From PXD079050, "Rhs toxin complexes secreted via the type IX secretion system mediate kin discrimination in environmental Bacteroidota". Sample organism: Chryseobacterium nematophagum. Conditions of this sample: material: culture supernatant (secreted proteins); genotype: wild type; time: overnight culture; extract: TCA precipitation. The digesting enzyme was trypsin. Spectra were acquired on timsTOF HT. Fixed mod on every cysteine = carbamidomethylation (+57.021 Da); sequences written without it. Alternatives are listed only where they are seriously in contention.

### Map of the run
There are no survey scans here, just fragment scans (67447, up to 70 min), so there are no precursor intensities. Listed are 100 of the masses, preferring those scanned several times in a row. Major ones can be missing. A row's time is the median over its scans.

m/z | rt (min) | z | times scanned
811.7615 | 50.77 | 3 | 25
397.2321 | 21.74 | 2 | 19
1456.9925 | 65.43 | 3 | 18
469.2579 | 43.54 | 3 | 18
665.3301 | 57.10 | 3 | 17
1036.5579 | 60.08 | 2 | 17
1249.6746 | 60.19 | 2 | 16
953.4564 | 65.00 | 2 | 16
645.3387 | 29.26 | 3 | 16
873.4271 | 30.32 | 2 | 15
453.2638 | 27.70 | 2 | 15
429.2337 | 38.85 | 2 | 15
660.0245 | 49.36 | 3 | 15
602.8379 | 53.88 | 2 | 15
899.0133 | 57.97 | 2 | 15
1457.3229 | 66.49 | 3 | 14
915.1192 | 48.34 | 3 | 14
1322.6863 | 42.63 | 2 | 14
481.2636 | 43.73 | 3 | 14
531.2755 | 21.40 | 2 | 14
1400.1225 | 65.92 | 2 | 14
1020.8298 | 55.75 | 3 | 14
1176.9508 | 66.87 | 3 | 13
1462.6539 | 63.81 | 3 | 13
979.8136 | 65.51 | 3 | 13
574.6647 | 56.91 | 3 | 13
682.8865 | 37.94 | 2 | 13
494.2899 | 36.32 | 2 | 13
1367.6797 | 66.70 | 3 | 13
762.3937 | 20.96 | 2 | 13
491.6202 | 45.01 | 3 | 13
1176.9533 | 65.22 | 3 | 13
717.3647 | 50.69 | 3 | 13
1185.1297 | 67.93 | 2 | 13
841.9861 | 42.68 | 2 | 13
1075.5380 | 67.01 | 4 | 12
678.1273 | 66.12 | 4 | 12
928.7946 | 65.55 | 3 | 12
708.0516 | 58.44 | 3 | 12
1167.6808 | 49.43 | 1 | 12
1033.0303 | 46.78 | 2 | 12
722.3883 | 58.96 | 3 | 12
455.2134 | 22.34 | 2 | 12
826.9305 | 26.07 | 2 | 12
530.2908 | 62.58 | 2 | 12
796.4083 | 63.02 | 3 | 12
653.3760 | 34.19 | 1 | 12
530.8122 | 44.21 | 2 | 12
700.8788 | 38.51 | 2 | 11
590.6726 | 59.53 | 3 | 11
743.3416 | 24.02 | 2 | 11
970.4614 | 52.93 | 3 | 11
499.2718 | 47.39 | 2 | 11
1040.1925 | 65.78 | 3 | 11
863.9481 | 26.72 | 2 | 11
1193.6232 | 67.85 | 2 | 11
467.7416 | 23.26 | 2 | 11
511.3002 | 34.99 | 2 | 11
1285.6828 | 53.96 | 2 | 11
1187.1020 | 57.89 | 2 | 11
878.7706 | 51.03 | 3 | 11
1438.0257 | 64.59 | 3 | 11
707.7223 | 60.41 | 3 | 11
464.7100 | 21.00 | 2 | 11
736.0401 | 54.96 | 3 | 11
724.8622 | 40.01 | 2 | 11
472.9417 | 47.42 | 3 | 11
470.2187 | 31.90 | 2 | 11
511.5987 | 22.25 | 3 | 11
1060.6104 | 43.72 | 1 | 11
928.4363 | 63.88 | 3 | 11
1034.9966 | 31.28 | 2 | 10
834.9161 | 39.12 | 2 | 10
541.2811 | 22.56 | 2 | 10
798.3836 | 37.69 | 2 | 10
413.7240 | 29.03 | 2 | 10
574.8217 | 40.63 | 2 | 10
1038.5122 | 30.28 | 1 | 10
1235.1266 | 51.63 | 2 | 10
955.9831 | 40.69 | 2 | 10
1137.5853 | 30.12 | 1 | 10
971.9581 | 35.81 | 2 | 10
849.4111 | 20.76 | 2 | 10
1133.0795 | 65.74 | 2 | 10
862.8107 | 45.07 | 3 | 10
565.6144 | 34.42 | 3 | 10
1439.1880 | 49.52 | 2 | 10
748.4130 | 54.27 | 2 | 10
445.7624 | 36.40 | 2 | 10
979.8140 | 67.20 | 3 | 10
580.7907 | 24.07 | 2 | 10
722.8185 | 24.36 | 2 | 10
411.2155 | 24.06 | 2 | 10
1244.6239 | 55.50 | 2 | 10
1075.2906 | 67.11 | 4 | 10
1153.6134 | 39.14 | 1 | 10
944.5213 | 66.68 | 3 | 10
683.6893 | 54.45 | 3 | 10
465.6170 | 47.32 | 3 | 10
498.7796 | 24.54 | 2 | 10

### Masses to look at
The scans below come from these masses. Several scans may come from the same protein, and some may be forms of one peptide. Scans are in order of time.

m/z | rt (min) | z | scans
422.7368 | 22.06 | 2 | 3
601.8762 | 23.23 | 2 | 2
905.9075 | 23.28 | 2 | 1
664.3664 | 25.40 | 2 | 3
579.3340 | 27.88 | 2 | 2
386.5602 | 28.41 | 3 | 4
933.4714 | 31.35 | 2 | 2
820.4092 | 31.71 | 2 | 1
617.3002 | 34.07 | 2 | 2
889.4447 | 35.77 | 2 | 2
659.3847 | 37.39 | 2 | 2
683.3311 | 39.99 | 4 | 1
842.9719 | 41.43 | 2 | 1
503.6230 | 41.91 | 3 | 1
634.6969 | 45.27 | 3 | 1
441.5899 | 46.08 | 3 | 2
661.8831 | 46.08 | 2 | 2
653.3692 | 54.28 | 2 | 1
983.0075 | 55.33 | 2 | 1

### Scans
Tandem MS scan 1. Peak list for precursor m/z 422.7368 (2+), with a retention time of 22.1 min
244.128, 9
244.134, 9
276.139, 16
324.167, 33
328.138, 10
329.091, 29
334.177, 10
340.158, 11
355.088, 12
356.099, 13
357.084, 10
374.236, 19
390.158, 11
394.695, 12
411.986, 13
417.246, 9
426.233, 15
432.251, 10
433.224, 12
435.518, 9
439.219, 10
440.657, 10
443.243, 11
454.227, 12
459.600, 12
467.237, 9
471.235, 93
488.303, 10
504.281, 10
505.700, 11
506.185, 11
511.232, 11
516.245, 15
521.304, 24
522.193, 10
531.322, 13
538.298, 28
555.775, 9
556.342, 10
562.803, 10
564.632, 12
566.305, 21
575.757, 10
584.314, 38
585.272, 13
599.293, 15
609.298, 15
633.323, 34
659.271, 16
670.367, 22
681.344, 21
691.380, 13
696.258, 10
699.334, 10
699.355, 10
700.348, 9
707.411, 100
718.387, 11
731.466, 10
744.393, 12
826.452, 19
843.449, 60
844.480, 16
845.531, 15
Explained peaks:
374.236  y3 +LNK
521.304  y4 +F
707.411  y6 +SV
324.167  b3 +HSV
471.235  b4 +F
584.314  b5 +L
244.128  y2-17
504.281  y4-17
566.305  b5-18
681.344  b6-17
334.177  internal SVF
Rank 1: HSVFLNK, good, 85%
Source protein: Class I SAM-dependent methyltransferase (D1632_13550, A0A3M7L794)

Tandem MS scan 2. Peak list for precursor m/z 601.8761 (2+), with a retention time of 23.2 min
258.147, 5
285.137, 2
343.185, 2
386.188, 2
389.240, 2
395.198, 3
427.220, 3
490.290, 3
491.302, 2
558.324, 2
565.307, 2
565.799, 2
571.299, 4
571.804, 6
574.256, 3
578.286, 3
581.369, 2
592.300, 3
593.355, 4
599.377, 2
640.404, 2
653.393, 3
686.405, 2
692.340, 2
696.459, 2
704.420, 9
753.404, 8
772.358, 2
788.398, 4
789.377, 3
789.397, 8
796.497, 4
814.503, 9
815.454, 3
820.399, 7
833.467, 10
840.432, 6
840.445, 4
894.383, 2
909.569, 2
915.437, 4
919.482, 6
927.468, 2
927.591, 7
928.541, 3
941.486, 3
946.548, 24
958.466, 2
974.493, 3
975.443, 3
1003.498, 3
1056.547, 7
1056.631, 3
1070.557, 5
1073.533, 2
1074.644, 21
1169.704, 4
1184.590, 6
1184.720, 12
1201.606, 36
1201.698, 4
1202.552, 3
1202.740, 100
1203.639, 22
Explained peaks:
389.240  y3 +IEK
490.290  y4 +T
704.420  y6 +TI
833.467  y7 +E
946.548  y8 +L
1074.644  y9 +K
814.503  b7
927.591  b8 +I
1056.631  b9 +E
258.147  y2-18
686.405  y6-18
815.454  y7-18
928.541  y8-18
796.497  b7-18
593.355  parent-17(2+)
1202.740  parent
Rank 1: KKLETITIEK, firm, 99%
Source protein: Immunity MXAN-0049 protein domain-containing protein (D1632_00150, A0A3M7LGF3)

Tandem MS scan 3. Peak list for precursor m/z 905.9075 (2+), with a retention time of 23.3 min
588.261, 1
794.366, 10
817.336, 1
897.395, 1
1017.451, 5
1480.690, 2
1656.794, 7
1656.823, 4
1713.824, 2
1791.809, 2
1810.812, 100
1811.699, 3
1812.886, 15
Explained peaks:
794.366  y6
1480.690  y12
588.261  b5
817.336  b7 +ND
1017.451  b9 +SI
897.395  parent-17(2+)
1810.812  parent
Rank 1: SNEKENDSIPETEYR, good, 90%
Source protein: Stress-response A/B barrel domain-containing protein (D1632_17055, A0A3M7L738)

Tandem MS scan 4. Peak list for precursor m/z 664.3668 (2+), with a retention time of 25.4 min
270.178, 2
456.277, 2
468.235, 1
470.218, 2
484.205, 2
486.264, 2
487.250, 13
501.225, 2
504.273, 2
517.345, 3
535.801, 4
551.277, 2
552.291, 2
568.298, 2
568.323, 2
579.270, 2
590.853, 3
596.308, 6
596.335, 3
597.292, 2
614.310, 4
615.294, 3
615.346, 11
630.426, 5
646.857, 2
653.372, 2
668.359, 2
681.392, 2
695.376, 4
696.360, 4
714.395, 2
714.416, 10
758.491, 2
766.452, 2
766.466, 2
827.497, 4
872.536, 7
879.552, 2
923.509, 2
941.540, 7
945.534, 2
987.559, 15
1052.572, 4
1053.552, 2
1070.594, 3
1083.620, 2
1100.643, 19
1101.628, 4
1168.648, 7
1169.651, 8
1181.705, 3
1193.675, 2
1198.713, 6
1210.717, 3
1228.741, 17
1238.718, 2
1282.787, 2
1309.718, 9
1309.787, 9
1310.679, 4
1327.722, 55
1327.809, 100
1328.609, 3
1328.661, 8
Explained peaks:
487.250  y4
615.346  y5 +K
714.416  y6 +V
827.497  y7 +L
941.540  y8 +N
1070.594  y9 +E
535.801  y9(2+)
1169.651  y10 +V
501.225  b5
614.310  b6 +L
470.218  y4-17
1052.572  y9-18
1053.552  y9-17
484.205  b5-17
596.308  b6-18
597.292  b6-17
695.376  b7-18
696.360  b7-17
1327.722  parent
Rank 1: GTVENLVKPENK, firm, 99%
Source protein: Fasciclin domain-containing protein (D1632_11320, A0A3M7LCB4)
Further peaks fit a co-eluting peptide: VKIDNQIITRK/2 at m/z 664.41, with y4 517.345, y5 630.426, y6 758.491, y7 872.536, y8 987.559, y9 1100.643, b10 1181.705, y10 1228.741

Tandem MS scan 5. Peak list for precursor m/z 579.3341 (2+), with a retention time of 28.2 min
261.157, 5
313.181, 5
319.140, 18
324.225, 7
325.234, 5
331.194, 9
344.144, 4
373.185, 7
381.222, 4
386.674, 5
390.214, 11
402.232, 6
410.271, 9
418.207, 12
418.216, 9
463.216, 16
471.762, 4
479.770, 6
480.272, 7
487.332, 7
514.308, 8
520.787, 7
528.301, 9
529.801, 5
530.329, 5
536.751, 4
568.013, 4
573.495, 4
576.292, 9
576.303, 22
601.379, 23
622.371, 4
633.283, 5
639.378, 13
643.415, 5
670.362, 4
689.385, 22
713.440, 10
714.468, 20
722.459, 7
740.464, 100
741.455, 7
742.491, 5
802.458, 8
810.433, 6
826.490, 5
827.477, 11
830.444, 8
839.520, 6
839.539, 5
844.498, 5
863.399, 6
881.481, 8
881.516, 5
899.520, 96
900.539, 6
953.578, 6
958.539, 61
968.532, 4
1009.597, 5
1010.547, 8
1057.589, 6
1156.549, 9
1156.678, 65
Explained peaks:
331.194  y3 +PSK
402.232  y4 +A
530.329  y5 +K
643.415  y6 +L
740.464  y7 +P
839.539  y8 +V
953.578  y9 +N
319.140  b3 +FGN
418.207  b4 +V
827.477  b8
313.181  y3-18
722.459  y7-18
390.214  a4
Rank 1: FGNVPLKAPSK, firm, 99%
Source protein: Plasmid pRiA4b Orf3-like domain-containing protein (D1632_07360, A0A3M7L9I8)

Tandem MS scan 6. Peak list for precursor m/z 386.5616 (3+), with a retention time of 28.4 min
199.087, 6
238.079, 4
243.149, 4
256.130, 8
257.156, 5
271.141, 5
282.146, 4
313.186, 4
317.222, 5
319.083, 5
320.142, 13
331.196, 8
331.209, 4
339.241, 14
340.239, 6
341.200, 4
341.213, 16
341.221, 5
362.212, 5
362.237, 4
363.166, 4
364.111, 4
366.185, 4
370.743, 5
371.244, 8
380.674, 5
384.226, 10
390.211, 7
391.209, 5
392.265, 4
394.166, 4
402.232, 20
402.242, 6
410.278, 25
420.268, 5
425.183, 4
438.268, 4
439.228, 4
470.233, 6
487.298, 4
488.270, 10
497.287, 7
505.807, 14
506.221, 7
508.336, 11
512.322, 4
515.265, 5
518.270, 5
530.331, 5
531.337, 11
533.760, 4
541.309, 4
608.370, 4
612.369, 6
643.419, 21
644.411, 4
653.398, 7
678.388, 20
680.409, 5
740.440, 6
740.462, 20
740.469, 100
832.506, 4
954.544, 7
Same neutral mass as scan 5, in a different charge state and at about the same time. Recurring here: scan 5's y3, y4, y5, y6 and y7.
Explained peaks:
331.196  y3 +PSK
402.232  y4 +A
530.331  y5 +K
643.419  y6 +L
740.469  y7 +P
370.743  y7(2+)
420.268  y8(2+) +V
505.807  y10(2+) +GN
515.265  b5
313.186  y3-18
384.226  y4-18
512.322  y5-18
257.156  y5-17(2+)
497.287  b10-18(2+)
256.130  internal APS
271.141  internal GNV
339.241  internal PLK
410.278  internal PLKA
Rank 1: FGNVPLKAPSK, firm, 99%
Source protein: Plasmid pRiA4b Orf3-like domain-containing protein (D1632_07360, A0A3M7L9I8)

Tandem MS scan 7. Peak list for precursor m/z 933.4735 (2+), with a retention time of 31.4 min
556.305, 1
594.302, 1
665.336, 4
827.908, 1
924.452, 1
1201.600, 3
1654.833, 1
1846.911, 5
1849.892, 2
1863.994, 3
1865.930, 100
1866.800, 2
Explained peaks:
1201.600  y11
594.302  b6
665.336  b7 +A
924.452  parent-18(2+)
1865.930  parent
Rank 1: HAGTVQAPTAEMALQNAR, tentative, 60%
Source protein: 1,2-phenylacetyl-CoA epoxidase subunit B (D1631_00805, A0A3M7TC76), if the peptide is right

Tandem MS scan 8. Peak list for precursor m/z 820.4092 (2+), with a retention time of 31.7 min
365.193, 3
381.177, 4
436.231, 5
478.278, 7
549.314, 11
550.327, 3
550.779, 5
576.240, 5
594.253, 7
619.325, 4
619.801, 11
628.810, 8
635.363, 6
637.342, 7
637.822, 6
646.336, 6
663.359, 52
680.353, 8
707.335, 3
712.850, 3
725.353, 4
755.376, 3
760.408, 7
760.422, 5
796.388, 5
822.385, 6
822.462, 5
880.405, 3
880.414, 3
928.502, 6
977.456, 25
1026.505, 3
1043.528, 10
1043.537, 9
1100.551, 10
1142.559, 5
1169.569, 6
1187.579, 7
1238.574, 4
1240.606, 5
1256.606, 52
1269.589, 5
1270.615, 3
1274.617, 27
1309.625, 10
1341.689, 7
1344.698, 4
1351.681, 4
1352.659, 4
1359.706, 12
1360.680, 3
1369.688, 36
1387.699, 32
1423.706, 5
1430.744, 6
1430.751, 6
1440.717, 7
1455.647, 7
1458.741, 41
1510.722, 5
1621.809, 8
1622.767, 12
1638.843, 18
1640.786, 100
Explained peaks: -
Rank 1: unknown

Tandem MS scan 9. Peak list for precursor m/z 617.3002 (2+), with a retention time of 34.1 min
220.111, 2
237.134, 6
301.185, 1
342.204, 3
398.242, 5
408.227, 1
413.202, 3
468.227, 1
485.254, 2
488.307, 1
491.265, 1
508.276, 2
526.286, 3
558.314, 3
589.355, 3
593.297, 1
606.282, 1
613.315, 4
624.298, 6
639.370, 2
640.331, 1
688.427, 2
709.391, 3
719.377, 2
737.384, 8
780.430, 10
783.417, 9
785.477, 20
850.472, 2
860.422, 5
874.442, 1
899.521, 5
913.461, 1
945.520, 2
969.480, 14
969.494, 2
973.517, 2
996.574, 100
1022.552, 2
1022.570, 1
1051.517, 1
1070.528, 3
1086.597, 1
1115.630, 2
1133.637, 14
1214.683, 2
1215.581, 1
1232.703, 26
Explained peaks:
485.254  y3 +YFR
613.315  y4 +Q
783.417  y6 +GI
969.480  y8 +GE
1070.528  y9 +T
468.227  y3-17
Rank 1: YTGEGIQYFR, good, 90%
Source protein: Immunity MXAN-0049 protein domain-containing protein (D1632_00150, A0A3M7LGF3)
Further peaks fit a co-eluting peptide: VHPNPVTDILK/2 at m/z 616.85, with b2 237.134, y4 488.307, y5 589.355, y6 688.427, y7 785.477, y8 899.521, b9 973.517, y9 996.574, b10 1086.597, y10 1133.637

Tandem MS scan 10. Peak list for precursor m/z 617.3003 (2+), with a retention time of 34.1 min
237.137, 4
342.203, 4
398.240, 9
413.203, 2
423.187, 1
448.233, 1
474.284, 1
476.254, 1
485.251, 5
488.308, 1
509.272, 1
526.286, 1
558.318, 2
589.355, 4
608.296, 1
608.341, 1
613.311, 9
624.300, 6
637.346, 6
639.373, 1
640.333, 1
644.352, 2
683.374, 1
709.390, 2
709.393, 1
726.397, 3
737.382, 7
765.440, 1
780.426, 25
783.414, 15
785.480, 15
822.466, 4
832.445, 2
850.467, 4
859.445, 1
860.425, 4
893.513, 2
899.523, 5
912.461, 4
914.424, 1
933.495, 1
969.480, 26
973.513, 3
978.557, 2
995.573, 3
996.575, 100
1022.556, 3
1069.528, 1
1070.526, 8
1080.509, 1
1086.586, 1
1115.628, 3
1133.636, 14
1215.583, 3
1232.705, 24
Same precursor as scan 9 and at about the same time. Recurring here: scan 9's y3, y4, y6, y8 and y9.
Explained peaks:
485.251  y3 +YFR
613.311  y4 +Q
726.397  y5 +I
783.414  y6 +G
912.461  y7 +E
969.480  y8 +G
1070.526  y9 +T
608.296  parent-18(2+)
Rank 1: YTGEGIQYFR, firm, 99%
Source protein: Immunity MXAN-0049 protein domain-containing protein (D1632_00150, A0A3M7LGF3)
Further peaks fit a co-eluting peptide: VHPNPVTDILK/2 at m/z 616.85, with b2 237.137, b4 448.233, y4 488.308, y5 589.355, b6 644.352, y7 785.480, b8 860.425, y8 899.523, b9 973.513, y9 996.575, y10 1133.636

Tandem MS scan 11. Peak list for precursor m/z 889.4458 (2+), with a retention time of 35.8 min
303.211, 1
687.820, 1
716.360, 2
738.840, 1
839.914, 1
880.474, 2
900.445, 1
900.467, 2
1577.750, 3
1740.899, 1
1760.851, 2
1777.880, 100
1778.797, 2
Explained peaks:
900.467  y7
1577.750  y13
839.914  y14(2+) +T
1777.880  parent
Rank 1: VTFNSITDRDYYVGK, tentative, 60%
Source protein: Stress-response A/B barrel domain-containing protein (D1632_17055, A0A3M7L738), if the peptide is right

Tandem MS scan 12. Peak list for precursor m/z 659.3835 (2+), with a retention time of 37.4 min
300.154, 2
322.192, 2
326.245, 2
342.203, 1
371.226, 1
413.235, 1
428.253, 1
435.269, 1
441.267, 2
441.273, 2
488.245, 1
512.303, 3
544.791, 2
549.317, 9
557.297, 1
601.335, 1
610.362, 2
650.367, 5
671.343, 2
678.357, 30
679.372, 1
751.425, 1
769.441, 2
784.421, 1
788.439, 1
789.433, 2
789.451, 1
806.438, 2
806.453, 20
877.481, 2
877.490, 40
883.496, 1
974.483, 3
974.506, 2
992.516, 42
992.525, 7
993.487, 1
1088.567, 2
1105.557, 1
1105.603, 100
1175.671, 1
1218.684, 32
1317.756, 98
Explained peaks:
322.192  y2 +FR
435.269  y3 +I
549.317  y4 +N
678.357  y5 +E
806.453  y6 +K
877.490  y7 +A
992.516  y8 +D
1105.603  y9 +L
1218.684  y10 +I
326.245  b3 +VIL
441.273  b4 +D
512.303  b5 +A
769.441  b7 +KE
883.496  b8 +N
788.439  y6-18
789.433  y6-17
974.506  y8-18
488.245  y8-17(2+)
1088.567  y9-17
544.791  y9-17(2+)
601.335  y10-17(2+)
751.425  b7-18
650.367  parent-18(2+)
1317.756  parent
300.154  internal LDA
342.203  internal ILD
428.253  internal LDAK
Rank 1: VILDAKENIFR, firm, 99%
Source protein: Plasmid pRiA4b Orf3-like domain-containing protein (D1632_07360, A0A3M7L9I8)

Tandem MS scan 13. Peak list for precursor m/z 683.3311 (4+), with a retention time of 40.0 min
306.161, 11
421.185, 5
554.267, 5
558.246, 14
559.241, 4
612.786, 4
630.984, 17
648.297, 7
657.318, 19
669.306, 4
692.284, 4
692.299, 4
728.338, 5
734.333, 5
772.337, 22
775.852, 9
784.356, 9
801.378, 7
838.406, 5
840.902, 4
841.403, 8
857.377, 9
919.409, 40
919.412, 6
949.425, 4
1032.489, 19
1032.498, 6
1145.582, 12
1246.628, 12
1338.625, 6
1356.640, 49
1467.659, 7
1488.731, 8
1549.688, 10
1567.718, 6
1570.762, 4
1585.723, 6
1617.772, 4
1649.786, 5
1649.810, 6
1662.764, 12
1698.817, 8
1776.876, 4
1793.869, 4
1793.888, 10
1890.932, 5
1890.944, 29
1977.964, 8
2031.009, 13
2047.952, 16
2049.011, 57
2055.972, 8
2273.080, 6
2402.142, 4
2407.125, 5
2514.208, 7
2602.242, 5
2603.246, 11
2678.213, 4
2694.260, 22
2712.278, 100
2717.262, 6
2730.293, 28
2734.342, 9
Explained peaks:
306.161  y2 +MR
421.185  y3 +D
558.246  y4 +H
657.318  y5 +V
772.337  y6 +D
919.409  y7 +F
1032.489  y8 +I
1145.582  y9 +L
1246.628  y10 +T
1488.731  y12 +NQ
1617.772  y13 +E
2273.080  y18
2402.142  y19 +E
801.378  y19(3+)
2602.242  y21 +SI
838.406  b7
1356.640  b11
1585.723  b13 +QT
1698.817  b14 +L
692.299  b6-18
949.425  b8-17
612.786  b10-18(2+)
1338.625  b11-18
1467.659  b12-17
734.333  b12-17(2+)
1567.718  b13-18
784.356  b13-18(2+)
840.902  b14-18(2+)
841.403  b14-17(2+)
1793.888  b15-18
2055.972  b17-18
2407.125  b20-18
2730.293  parent
2603.246  y21 M+1
Rank 1: QSIEHDKQFENQTLIFDVHDMR, firm, 99%
Source protein: Class I SAM-dependent methyltransferase (D1632_13550, A0A3M7L794)

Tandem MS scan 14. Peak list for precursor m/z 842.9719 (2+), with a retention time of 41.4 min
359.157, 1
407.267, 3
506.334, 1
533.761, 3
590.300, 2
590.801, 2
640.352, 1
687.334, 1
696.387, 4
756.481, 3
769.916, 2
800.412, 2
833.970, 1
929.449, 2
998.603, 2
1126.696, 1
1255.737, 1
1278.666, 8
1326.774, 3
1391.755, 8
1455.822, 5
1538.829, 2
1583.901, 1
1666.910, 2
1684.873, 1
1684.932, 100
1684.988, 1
Explained peaks:
407.267  y3 +LFK
506.334  y4 +V
756.481  y6 +HL
998.603  y8 +IE
1126.696  y9 +K
1255.737  y10 +E
1326.774  y11 +A
1455.822  y12 +E
1583.901  y13 +Q
359.157  b3 +TQE
687.334  b6 +AEK
800.412  b7 +I
929.449  b8 +E
533.761  b9(2+) +H
590.300  b10(2+) +L
1278.666  b11 +V
1391.755  b12 +L
696.387  b12(2+)
1538.829  b13 +F
769.916  b13(2+)
833.970  parent-18(2+)
1684.932  parent
590.801  b10(2+) M+1
Rank 1: TQEAEKIEHLVLFK, firm, 99%
Source protein: Stress-response A/B barrel domain-containing protein (D1632_17055, A0A3M7L738)

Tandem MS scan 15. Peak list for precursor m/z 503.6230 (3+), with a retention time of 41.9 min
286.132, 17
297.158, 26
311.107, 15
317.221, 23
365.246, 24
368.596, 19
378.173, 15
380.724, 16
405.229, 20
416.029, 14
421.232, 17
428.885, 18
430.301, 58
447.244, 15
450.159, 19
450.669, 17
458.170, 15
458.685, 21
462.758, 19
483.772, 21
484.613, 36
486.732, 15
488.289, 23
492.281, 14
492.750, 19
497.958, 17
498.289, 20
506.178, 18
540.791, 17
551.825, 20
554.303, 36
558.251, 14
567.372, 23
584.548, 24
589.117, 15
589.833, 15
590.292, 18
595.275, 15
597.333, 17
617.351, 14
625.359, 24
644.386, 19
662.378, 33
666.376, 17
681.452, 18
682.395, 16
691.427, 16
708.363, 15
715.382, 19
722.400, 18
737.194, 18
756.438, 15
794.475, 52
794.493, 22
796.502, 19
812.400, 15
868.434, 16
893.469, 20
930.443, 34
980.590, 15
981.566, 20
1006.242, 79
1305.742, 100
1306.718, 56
Explained peaks:
317.221  y3 +GIK
430.301  y4 +L
794.493  y7 +NLH
662.378  y11(2+)
715.382  b6
1305.742  y11-18
1306.718  y11-17
297.158  b3-18
812.400  b7-17
462.758  b8-18(2+)
Rank 1: GKQ(+0.98)TLWNLHLGIK, tentative, 55%
Source protein: Plasmid pRiA4b Orf3-like domain-containing protein (D1632_07360, A0A3M7L9I8), if the peptide is right

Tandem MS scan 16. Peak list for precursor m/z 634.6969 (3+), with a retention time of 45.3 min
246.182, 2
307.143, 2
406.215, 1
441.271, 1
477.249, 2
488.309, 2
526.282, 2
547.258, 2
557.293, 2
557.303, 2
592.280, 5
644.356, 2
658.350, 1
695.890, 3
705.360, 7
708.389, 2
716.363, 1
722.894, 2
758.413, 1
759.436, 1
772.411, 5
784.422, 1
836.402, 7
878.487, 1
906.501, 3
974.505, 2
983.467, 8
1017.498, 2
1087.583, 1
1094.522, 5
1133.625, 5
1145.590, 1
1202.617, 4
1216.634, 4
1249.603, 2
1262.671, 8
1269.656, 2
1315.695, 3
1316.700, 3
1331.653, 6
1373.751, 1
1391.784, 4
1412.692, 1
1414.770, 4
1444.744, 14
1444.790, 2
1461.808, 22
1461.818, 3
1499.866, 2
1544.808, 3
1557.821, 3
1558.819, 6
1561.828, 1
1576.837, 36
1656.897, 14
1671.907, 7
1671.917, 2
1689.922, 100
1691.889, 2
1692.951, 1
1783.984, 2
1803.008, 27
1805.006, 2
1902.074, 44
Against scan 12, this peptide measures about 584.32 Da heavier. Shared peaks include scan 12's b4. Moved by the same mass: scan 12's y2 to 906.501 (y7 here), y4 to 1133.625 (y9 here), y5 to 1262.671 (y10 here), y7 to 1461.808 (y12 here), y8 to 1576.837 (y13 here).
Explained peaks:
246.182  y2 +VK
488.309  y4 +IE
759.436  y6 +RD
906.501  y7 +F
1133.625  y9 +NI
1262.671  y10 +E
695.890  y11(2+) +K
1461.808  y12 +A
1576.837  y13 +D
526.282  y13(3+)
1689.922  y14 +L
1803.008  y15 +I
441.271  b4
1414.770  b12
1656.897  b14 +IE
878.487  b15(2+) +V
1373.751  y11-17
1444.790  y12-17
722.894  y12-17(2+)
1558.819  y13-18
1671.907  y14-18
1902.074  parent
Rank 1: VILDAKENIFRDIEVK, firm, 99%
Source protein: Plasmid pRiA4b Orf3-like domain-containing protein (D1632_07360, A0A3M7L9I8)
Further peaks fit a co-eluting peptide: GVQFMLDAVCK/2 at m/z 634.31, with y2 307.143, y3 406.215, y4 477.249, y5 592.280, y6 705.360, y7 836.402, y8 983.467

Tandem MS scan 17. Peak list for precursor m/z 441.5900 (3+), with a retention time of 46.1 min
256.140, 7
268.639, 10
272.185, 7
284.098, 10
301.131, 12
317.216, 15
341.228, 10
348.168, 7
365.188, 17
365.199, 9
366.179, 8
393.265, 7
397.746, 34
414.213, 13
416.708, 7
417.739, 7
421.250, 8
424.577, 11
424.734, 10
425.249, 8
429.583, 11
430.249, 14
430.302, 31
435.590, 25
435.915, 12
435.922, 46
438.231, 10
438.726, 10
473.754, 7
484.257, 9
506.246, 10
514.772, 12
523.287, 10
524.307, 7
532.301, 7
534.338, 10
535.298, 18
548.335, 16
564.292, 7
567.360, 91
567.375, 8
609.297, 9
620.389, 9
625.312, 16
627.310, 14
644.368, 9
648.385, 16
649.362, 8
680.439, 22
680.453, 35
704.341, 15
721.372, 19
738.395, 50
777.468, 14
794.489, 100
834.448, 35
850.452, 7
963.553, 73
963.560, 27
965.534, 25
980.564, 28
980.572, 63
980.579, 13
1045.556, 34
Explained peaks:
317.216  y3 +GIK
430.302  y4 +L
567.360  y5 +H
680.439  y6 +L
794.489  y7 +N
397.746  y7(2+)
980.564  y8 +W
777.468  y7-17
625.312  b5-18
738.395  b6-18
438.231  b7-18(2+)
438.726  b7-17(2+)
1045.556  b9-18
523.287  b9-18(2+)
435.590  parent-18(3+)
435.915  parent-17(3+)
301.131  internal WN
414.213  internal LWN
Rank 1: QTLWNLHLGIK, firm, 99%
Source protein: Plasmid pRiA4b Orf3-like domain-containing protein (D1632_07360, A0A3M7L9I8)

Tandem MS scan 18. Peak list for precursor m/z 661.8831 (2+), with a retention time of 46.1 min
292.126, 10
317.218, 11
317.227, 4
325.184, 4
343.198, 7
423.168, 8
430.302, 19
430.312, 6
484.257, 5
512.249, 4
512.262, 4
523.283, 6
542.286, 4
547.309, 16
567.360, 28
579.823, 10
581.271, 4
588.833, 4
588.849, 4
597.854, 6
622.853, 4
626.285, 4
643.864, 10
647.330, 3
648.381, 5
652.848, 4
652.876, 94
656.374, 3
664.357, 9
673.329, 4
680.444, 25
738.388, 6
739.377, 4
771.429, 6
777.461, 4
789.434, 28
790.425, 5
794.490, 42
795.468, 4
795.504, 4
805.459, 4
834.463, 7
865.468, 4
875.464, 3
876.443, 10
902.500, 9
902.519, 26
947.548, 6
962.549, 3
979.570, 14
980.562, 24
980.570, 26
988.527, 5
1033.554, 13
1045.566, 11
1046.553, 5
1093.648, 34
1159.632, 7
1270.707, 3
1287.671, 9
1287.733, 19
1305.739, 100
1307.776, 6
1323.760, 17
The same neutral mass as scan 17, in a different charge state and at about the same time. The peaks in common include that scan's y3, y4, y5, y6, y7 and y8.
Explained peaks:
317.218  y3 +GIK
430.302  y4 +L
567.360  y5 +H
680.444  y6 +L
794.490  y7 +N
980.570  y8 +W
1093.648  y9 +L
597.854  y10(2+) +T
343.198  b3 +QTL
588.833  b10(2+)
777.461  y7-17
588.849  y10-18(2+)
325.184  b3-18
512.249  b4-17
626.285  b5-17
738.388  b6-18
739.377  b6-17
875.464  b7-18
876.443  b7-17
988.527  b8-18
1045.566  b9-18
1046.553  b9-17
523.283  b9-18(2+)
1159.632  b10-17
579.823  b10-18(2+)
652.876  parent-18(2+)
Rank 1: QTLWNLHLGIK, firm, 99%
Source protein: Plasmid pRiA4b Orf3-like domain-containing protein (D1632_07360, A0A3M7L9I8)
Further peaks fit a co-eluting peptide: GAYMIEIGEITK/2 at m/z 662.85, with b4 423.168, y5 547.309, y7 789.434, y8 902.519, y9 1033.554

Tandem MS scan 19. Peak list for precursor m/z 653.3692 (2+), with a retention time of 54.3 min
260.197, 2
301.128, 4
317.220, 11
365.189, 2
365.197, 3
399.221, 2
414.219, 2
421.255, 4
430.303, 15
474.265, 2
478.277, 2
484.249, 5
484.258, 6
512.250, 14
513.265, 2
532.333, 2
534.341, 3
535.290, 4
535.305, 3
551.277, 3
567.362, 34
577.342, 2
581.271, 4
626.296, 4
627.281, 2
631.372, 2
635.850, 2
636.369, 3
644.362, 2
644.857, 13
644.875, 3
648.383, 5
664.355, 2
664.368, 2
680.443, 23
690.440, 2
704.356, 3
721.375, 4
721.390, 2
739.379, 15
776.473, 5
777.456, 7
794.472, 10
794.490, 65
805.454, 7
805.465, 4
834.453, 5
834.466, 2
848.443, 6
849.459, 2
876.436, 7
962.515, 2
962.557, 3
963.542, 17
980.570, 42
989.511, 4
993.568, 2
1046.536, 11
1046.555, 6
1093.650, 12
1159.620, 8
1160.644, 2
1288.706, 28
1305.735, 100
Against scan 17, this peptide measures about 17.02 Da lighter. Shared peaks include scan 17's y3, y4, y5, y6, y7 and y8.
Explained peaks:
260.197  y2 +IK
317.220  y3 +G
430.303  y4 +L
567.362  y5 +H
680.443  y6 +L
794.490  y7 +N
980.570  y8 +W
1093.650  y9 +L
512.250  b4
626.296  b5 +N
739.379  b6 +L
876.436  b7 +H
989.511  b8 +L
1046.536  b9 +G
1159.620  b10 +I
777.456  y7-17
963.542  y8-17
721.375  b6-18
484.258  a4
848.443  a7
644.362  parent-18(2+)
644.857  parent-17(2+)
1305.735  parent
301.128  internal WN
421.255  internal LHLG
478.277  internal NLHL
551.277  internal WNLH
Rank 1: (-17.03)-QTLWNLHLGIK, firm, 99%
Source protein: Plasmid pRiA4b Orf3-like domain-containing protein (D1632_07360, A0A3M7L9I8)

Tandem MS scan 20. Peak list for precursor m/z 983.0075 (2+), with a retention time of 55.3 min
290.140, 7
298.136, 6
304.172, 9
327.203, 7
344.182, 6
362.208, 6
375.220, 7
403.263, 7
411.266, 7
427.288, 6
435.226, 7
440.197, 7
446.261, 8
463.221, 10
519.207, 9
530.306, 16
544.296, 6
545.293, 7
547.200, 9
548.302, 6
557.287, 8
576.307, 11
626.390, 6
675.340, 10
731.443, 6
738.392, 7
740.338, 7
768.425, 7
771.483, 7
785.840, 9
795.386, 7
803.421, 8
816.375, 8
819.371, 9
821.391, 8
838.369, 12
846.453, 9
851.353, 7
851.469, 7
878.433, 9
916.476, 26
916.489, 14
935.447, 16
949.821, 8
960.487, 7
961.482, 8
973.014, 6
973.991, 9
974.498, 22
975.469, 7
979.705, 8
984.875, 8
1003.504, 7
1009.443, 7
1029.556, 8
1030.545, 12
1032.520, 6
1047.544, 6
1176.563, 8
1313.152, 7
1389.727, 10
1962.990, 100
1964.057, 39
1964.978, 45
Explained peaks:
846.453  y8
1047.544  y10 +NS
1389.727  y14
463.221  b4
576.307  b5 +I
1032.520  b10
545.293  y5-17
916.476  y9-17
298.136  b3-18
435.226  a4
974.498  parent-17(2+)
Rank 1: VTDFIGSVVNSGNLQISSK, tentative, 55%
Source protein: Immunity MXAN-0049 protein domain-containing protein (D1632_00150, A0A3M7LGF3), if the peptide is right

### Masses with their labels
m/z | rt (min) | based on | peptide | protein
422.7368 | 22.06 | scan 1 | HSVFLNK | Class I SAM-dependent methyltransferase (A0A3M7L794)
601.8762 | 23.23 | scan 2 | KKLETITIEK | Immunity MXAN-0049 protein domain-containing protein (A0A3M7LGF3)
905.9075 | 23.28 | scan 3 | SNEKENDSIPETEYR | Stress-response A/B barrel domain-containing protein (A0A3M7L738)
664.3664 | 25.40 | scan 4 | GTVENLVKPENK | Fasciclin domain-containing protein (A0A3M7LCB4)
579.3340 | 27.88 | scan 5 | FGNVPLKAPSK | Plasmid pRiA4b Orf3-like domain-containing protein (A0A3M7L9I8)
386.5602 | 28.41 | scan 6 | FGNVPLKAPSK | Plasmid pRiA4b Orf3-like domain-containing protein (A0A3M7L9I8)
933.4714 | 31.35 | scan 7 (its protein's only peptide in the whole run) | HAGTVQAPTAEMALQNAR (uncertain) | 1,2-phenylacetyl-CoA epoxidase subunit B (A0A3M7TC76), if the peptide is right (rests on one peptide)
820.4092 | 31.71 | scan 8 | no label | -
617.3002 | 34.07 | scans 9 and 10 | YTGEGIQYFR | Immunity MXAN-0049 protein domain-containing protein (A0A3M7LGF3)
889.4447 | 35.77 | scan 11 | VTFNSITDRDYYVGK (uncertain) | Stress-response A/B barrel domain-containing protein (A0A3M7L738), if the peptide is right
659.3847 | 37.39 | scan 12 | VILDAKENIFR | Plasmid pRiA4b Orf3-like domain-containing protein (A0A3M7L9I8)
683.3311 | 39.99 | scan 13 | QSIEHDKQFENQTLIFDVHDMR | Class I SAM-dependent methyltransferase (A0A3M7L794)
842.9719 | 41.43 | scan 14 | TQEAEKIEHLVLFK | Stress-response A/B barrel domain-containing protein (A0A3M7L738)
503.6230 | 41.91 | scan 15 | GKQ(+0.98)TLWNLHLGIK (uncertain) | Plasmid pRiA4b Orf3-like domain-containing protein (A0A3M7L9I8), if the peptide is right
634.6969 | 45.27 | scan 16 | VILDAKENIFRDIEVK | Plasmid pRiA4b Orf3-like domain-containing protein (A0A3M7L9I8)
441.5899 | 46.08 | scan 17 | QTLWNLHLGIK | Plasmid pRiA4b Orf3-like domain-containing protein (A0A3M7L9I8)
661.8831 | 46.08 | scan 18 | QTLWNLHLGIK | Plasmid pRiA4b Orf3-like domain-containing protein (A0A3M7L9I8)
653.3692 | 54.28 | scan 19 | (-17.03)-QTLWNLHLGIK | Plasmid pRiA4b Orf3-like domain-containing protein (A0A3M7L9I8)
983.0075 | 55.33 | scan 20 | VTDFIGSVVNSGNLQISSK (uncertain) | Immunity MXAN-0049 protein domain-containing protein (A0A3M7LGF3), if the peptide is right

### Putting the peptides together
- Scans 1 and 13: 2 peptides of Class I SAM-dependent methyltransferase (D1632_13550, A0A3M7L794). These scans cover residues 54-60 and 73-94 of its 240 residues.
- Scans 2, 9 and 10: 2 peptides of Immunity MXAN-0049 protein domain-containing protein (D1632_00150, A0A3M7LGF3). These scans cover residues 87-96 and 166-175 of its 239 residues. Scan 20 may belong here too.
- Scans 3 and 14: 2 peptides of Stress-response A/B barrel domain-containing protein (D1632_17055, A0A3M7L738). These scans cover residues 42-55 and 165-179 of its 299 residues. Scan 11 may belong here too.
- Scans 5, 6, 12, 16, 17, 18 and 19: 4 peptides of Plasmid pRiA4b Orf3-like domain-containing protein (D1632_07360, A0A3M7L9I8). These scans cover residues 7-22, 25-35 and 126-136 of its 197 residues. Scan 15 may belong here too.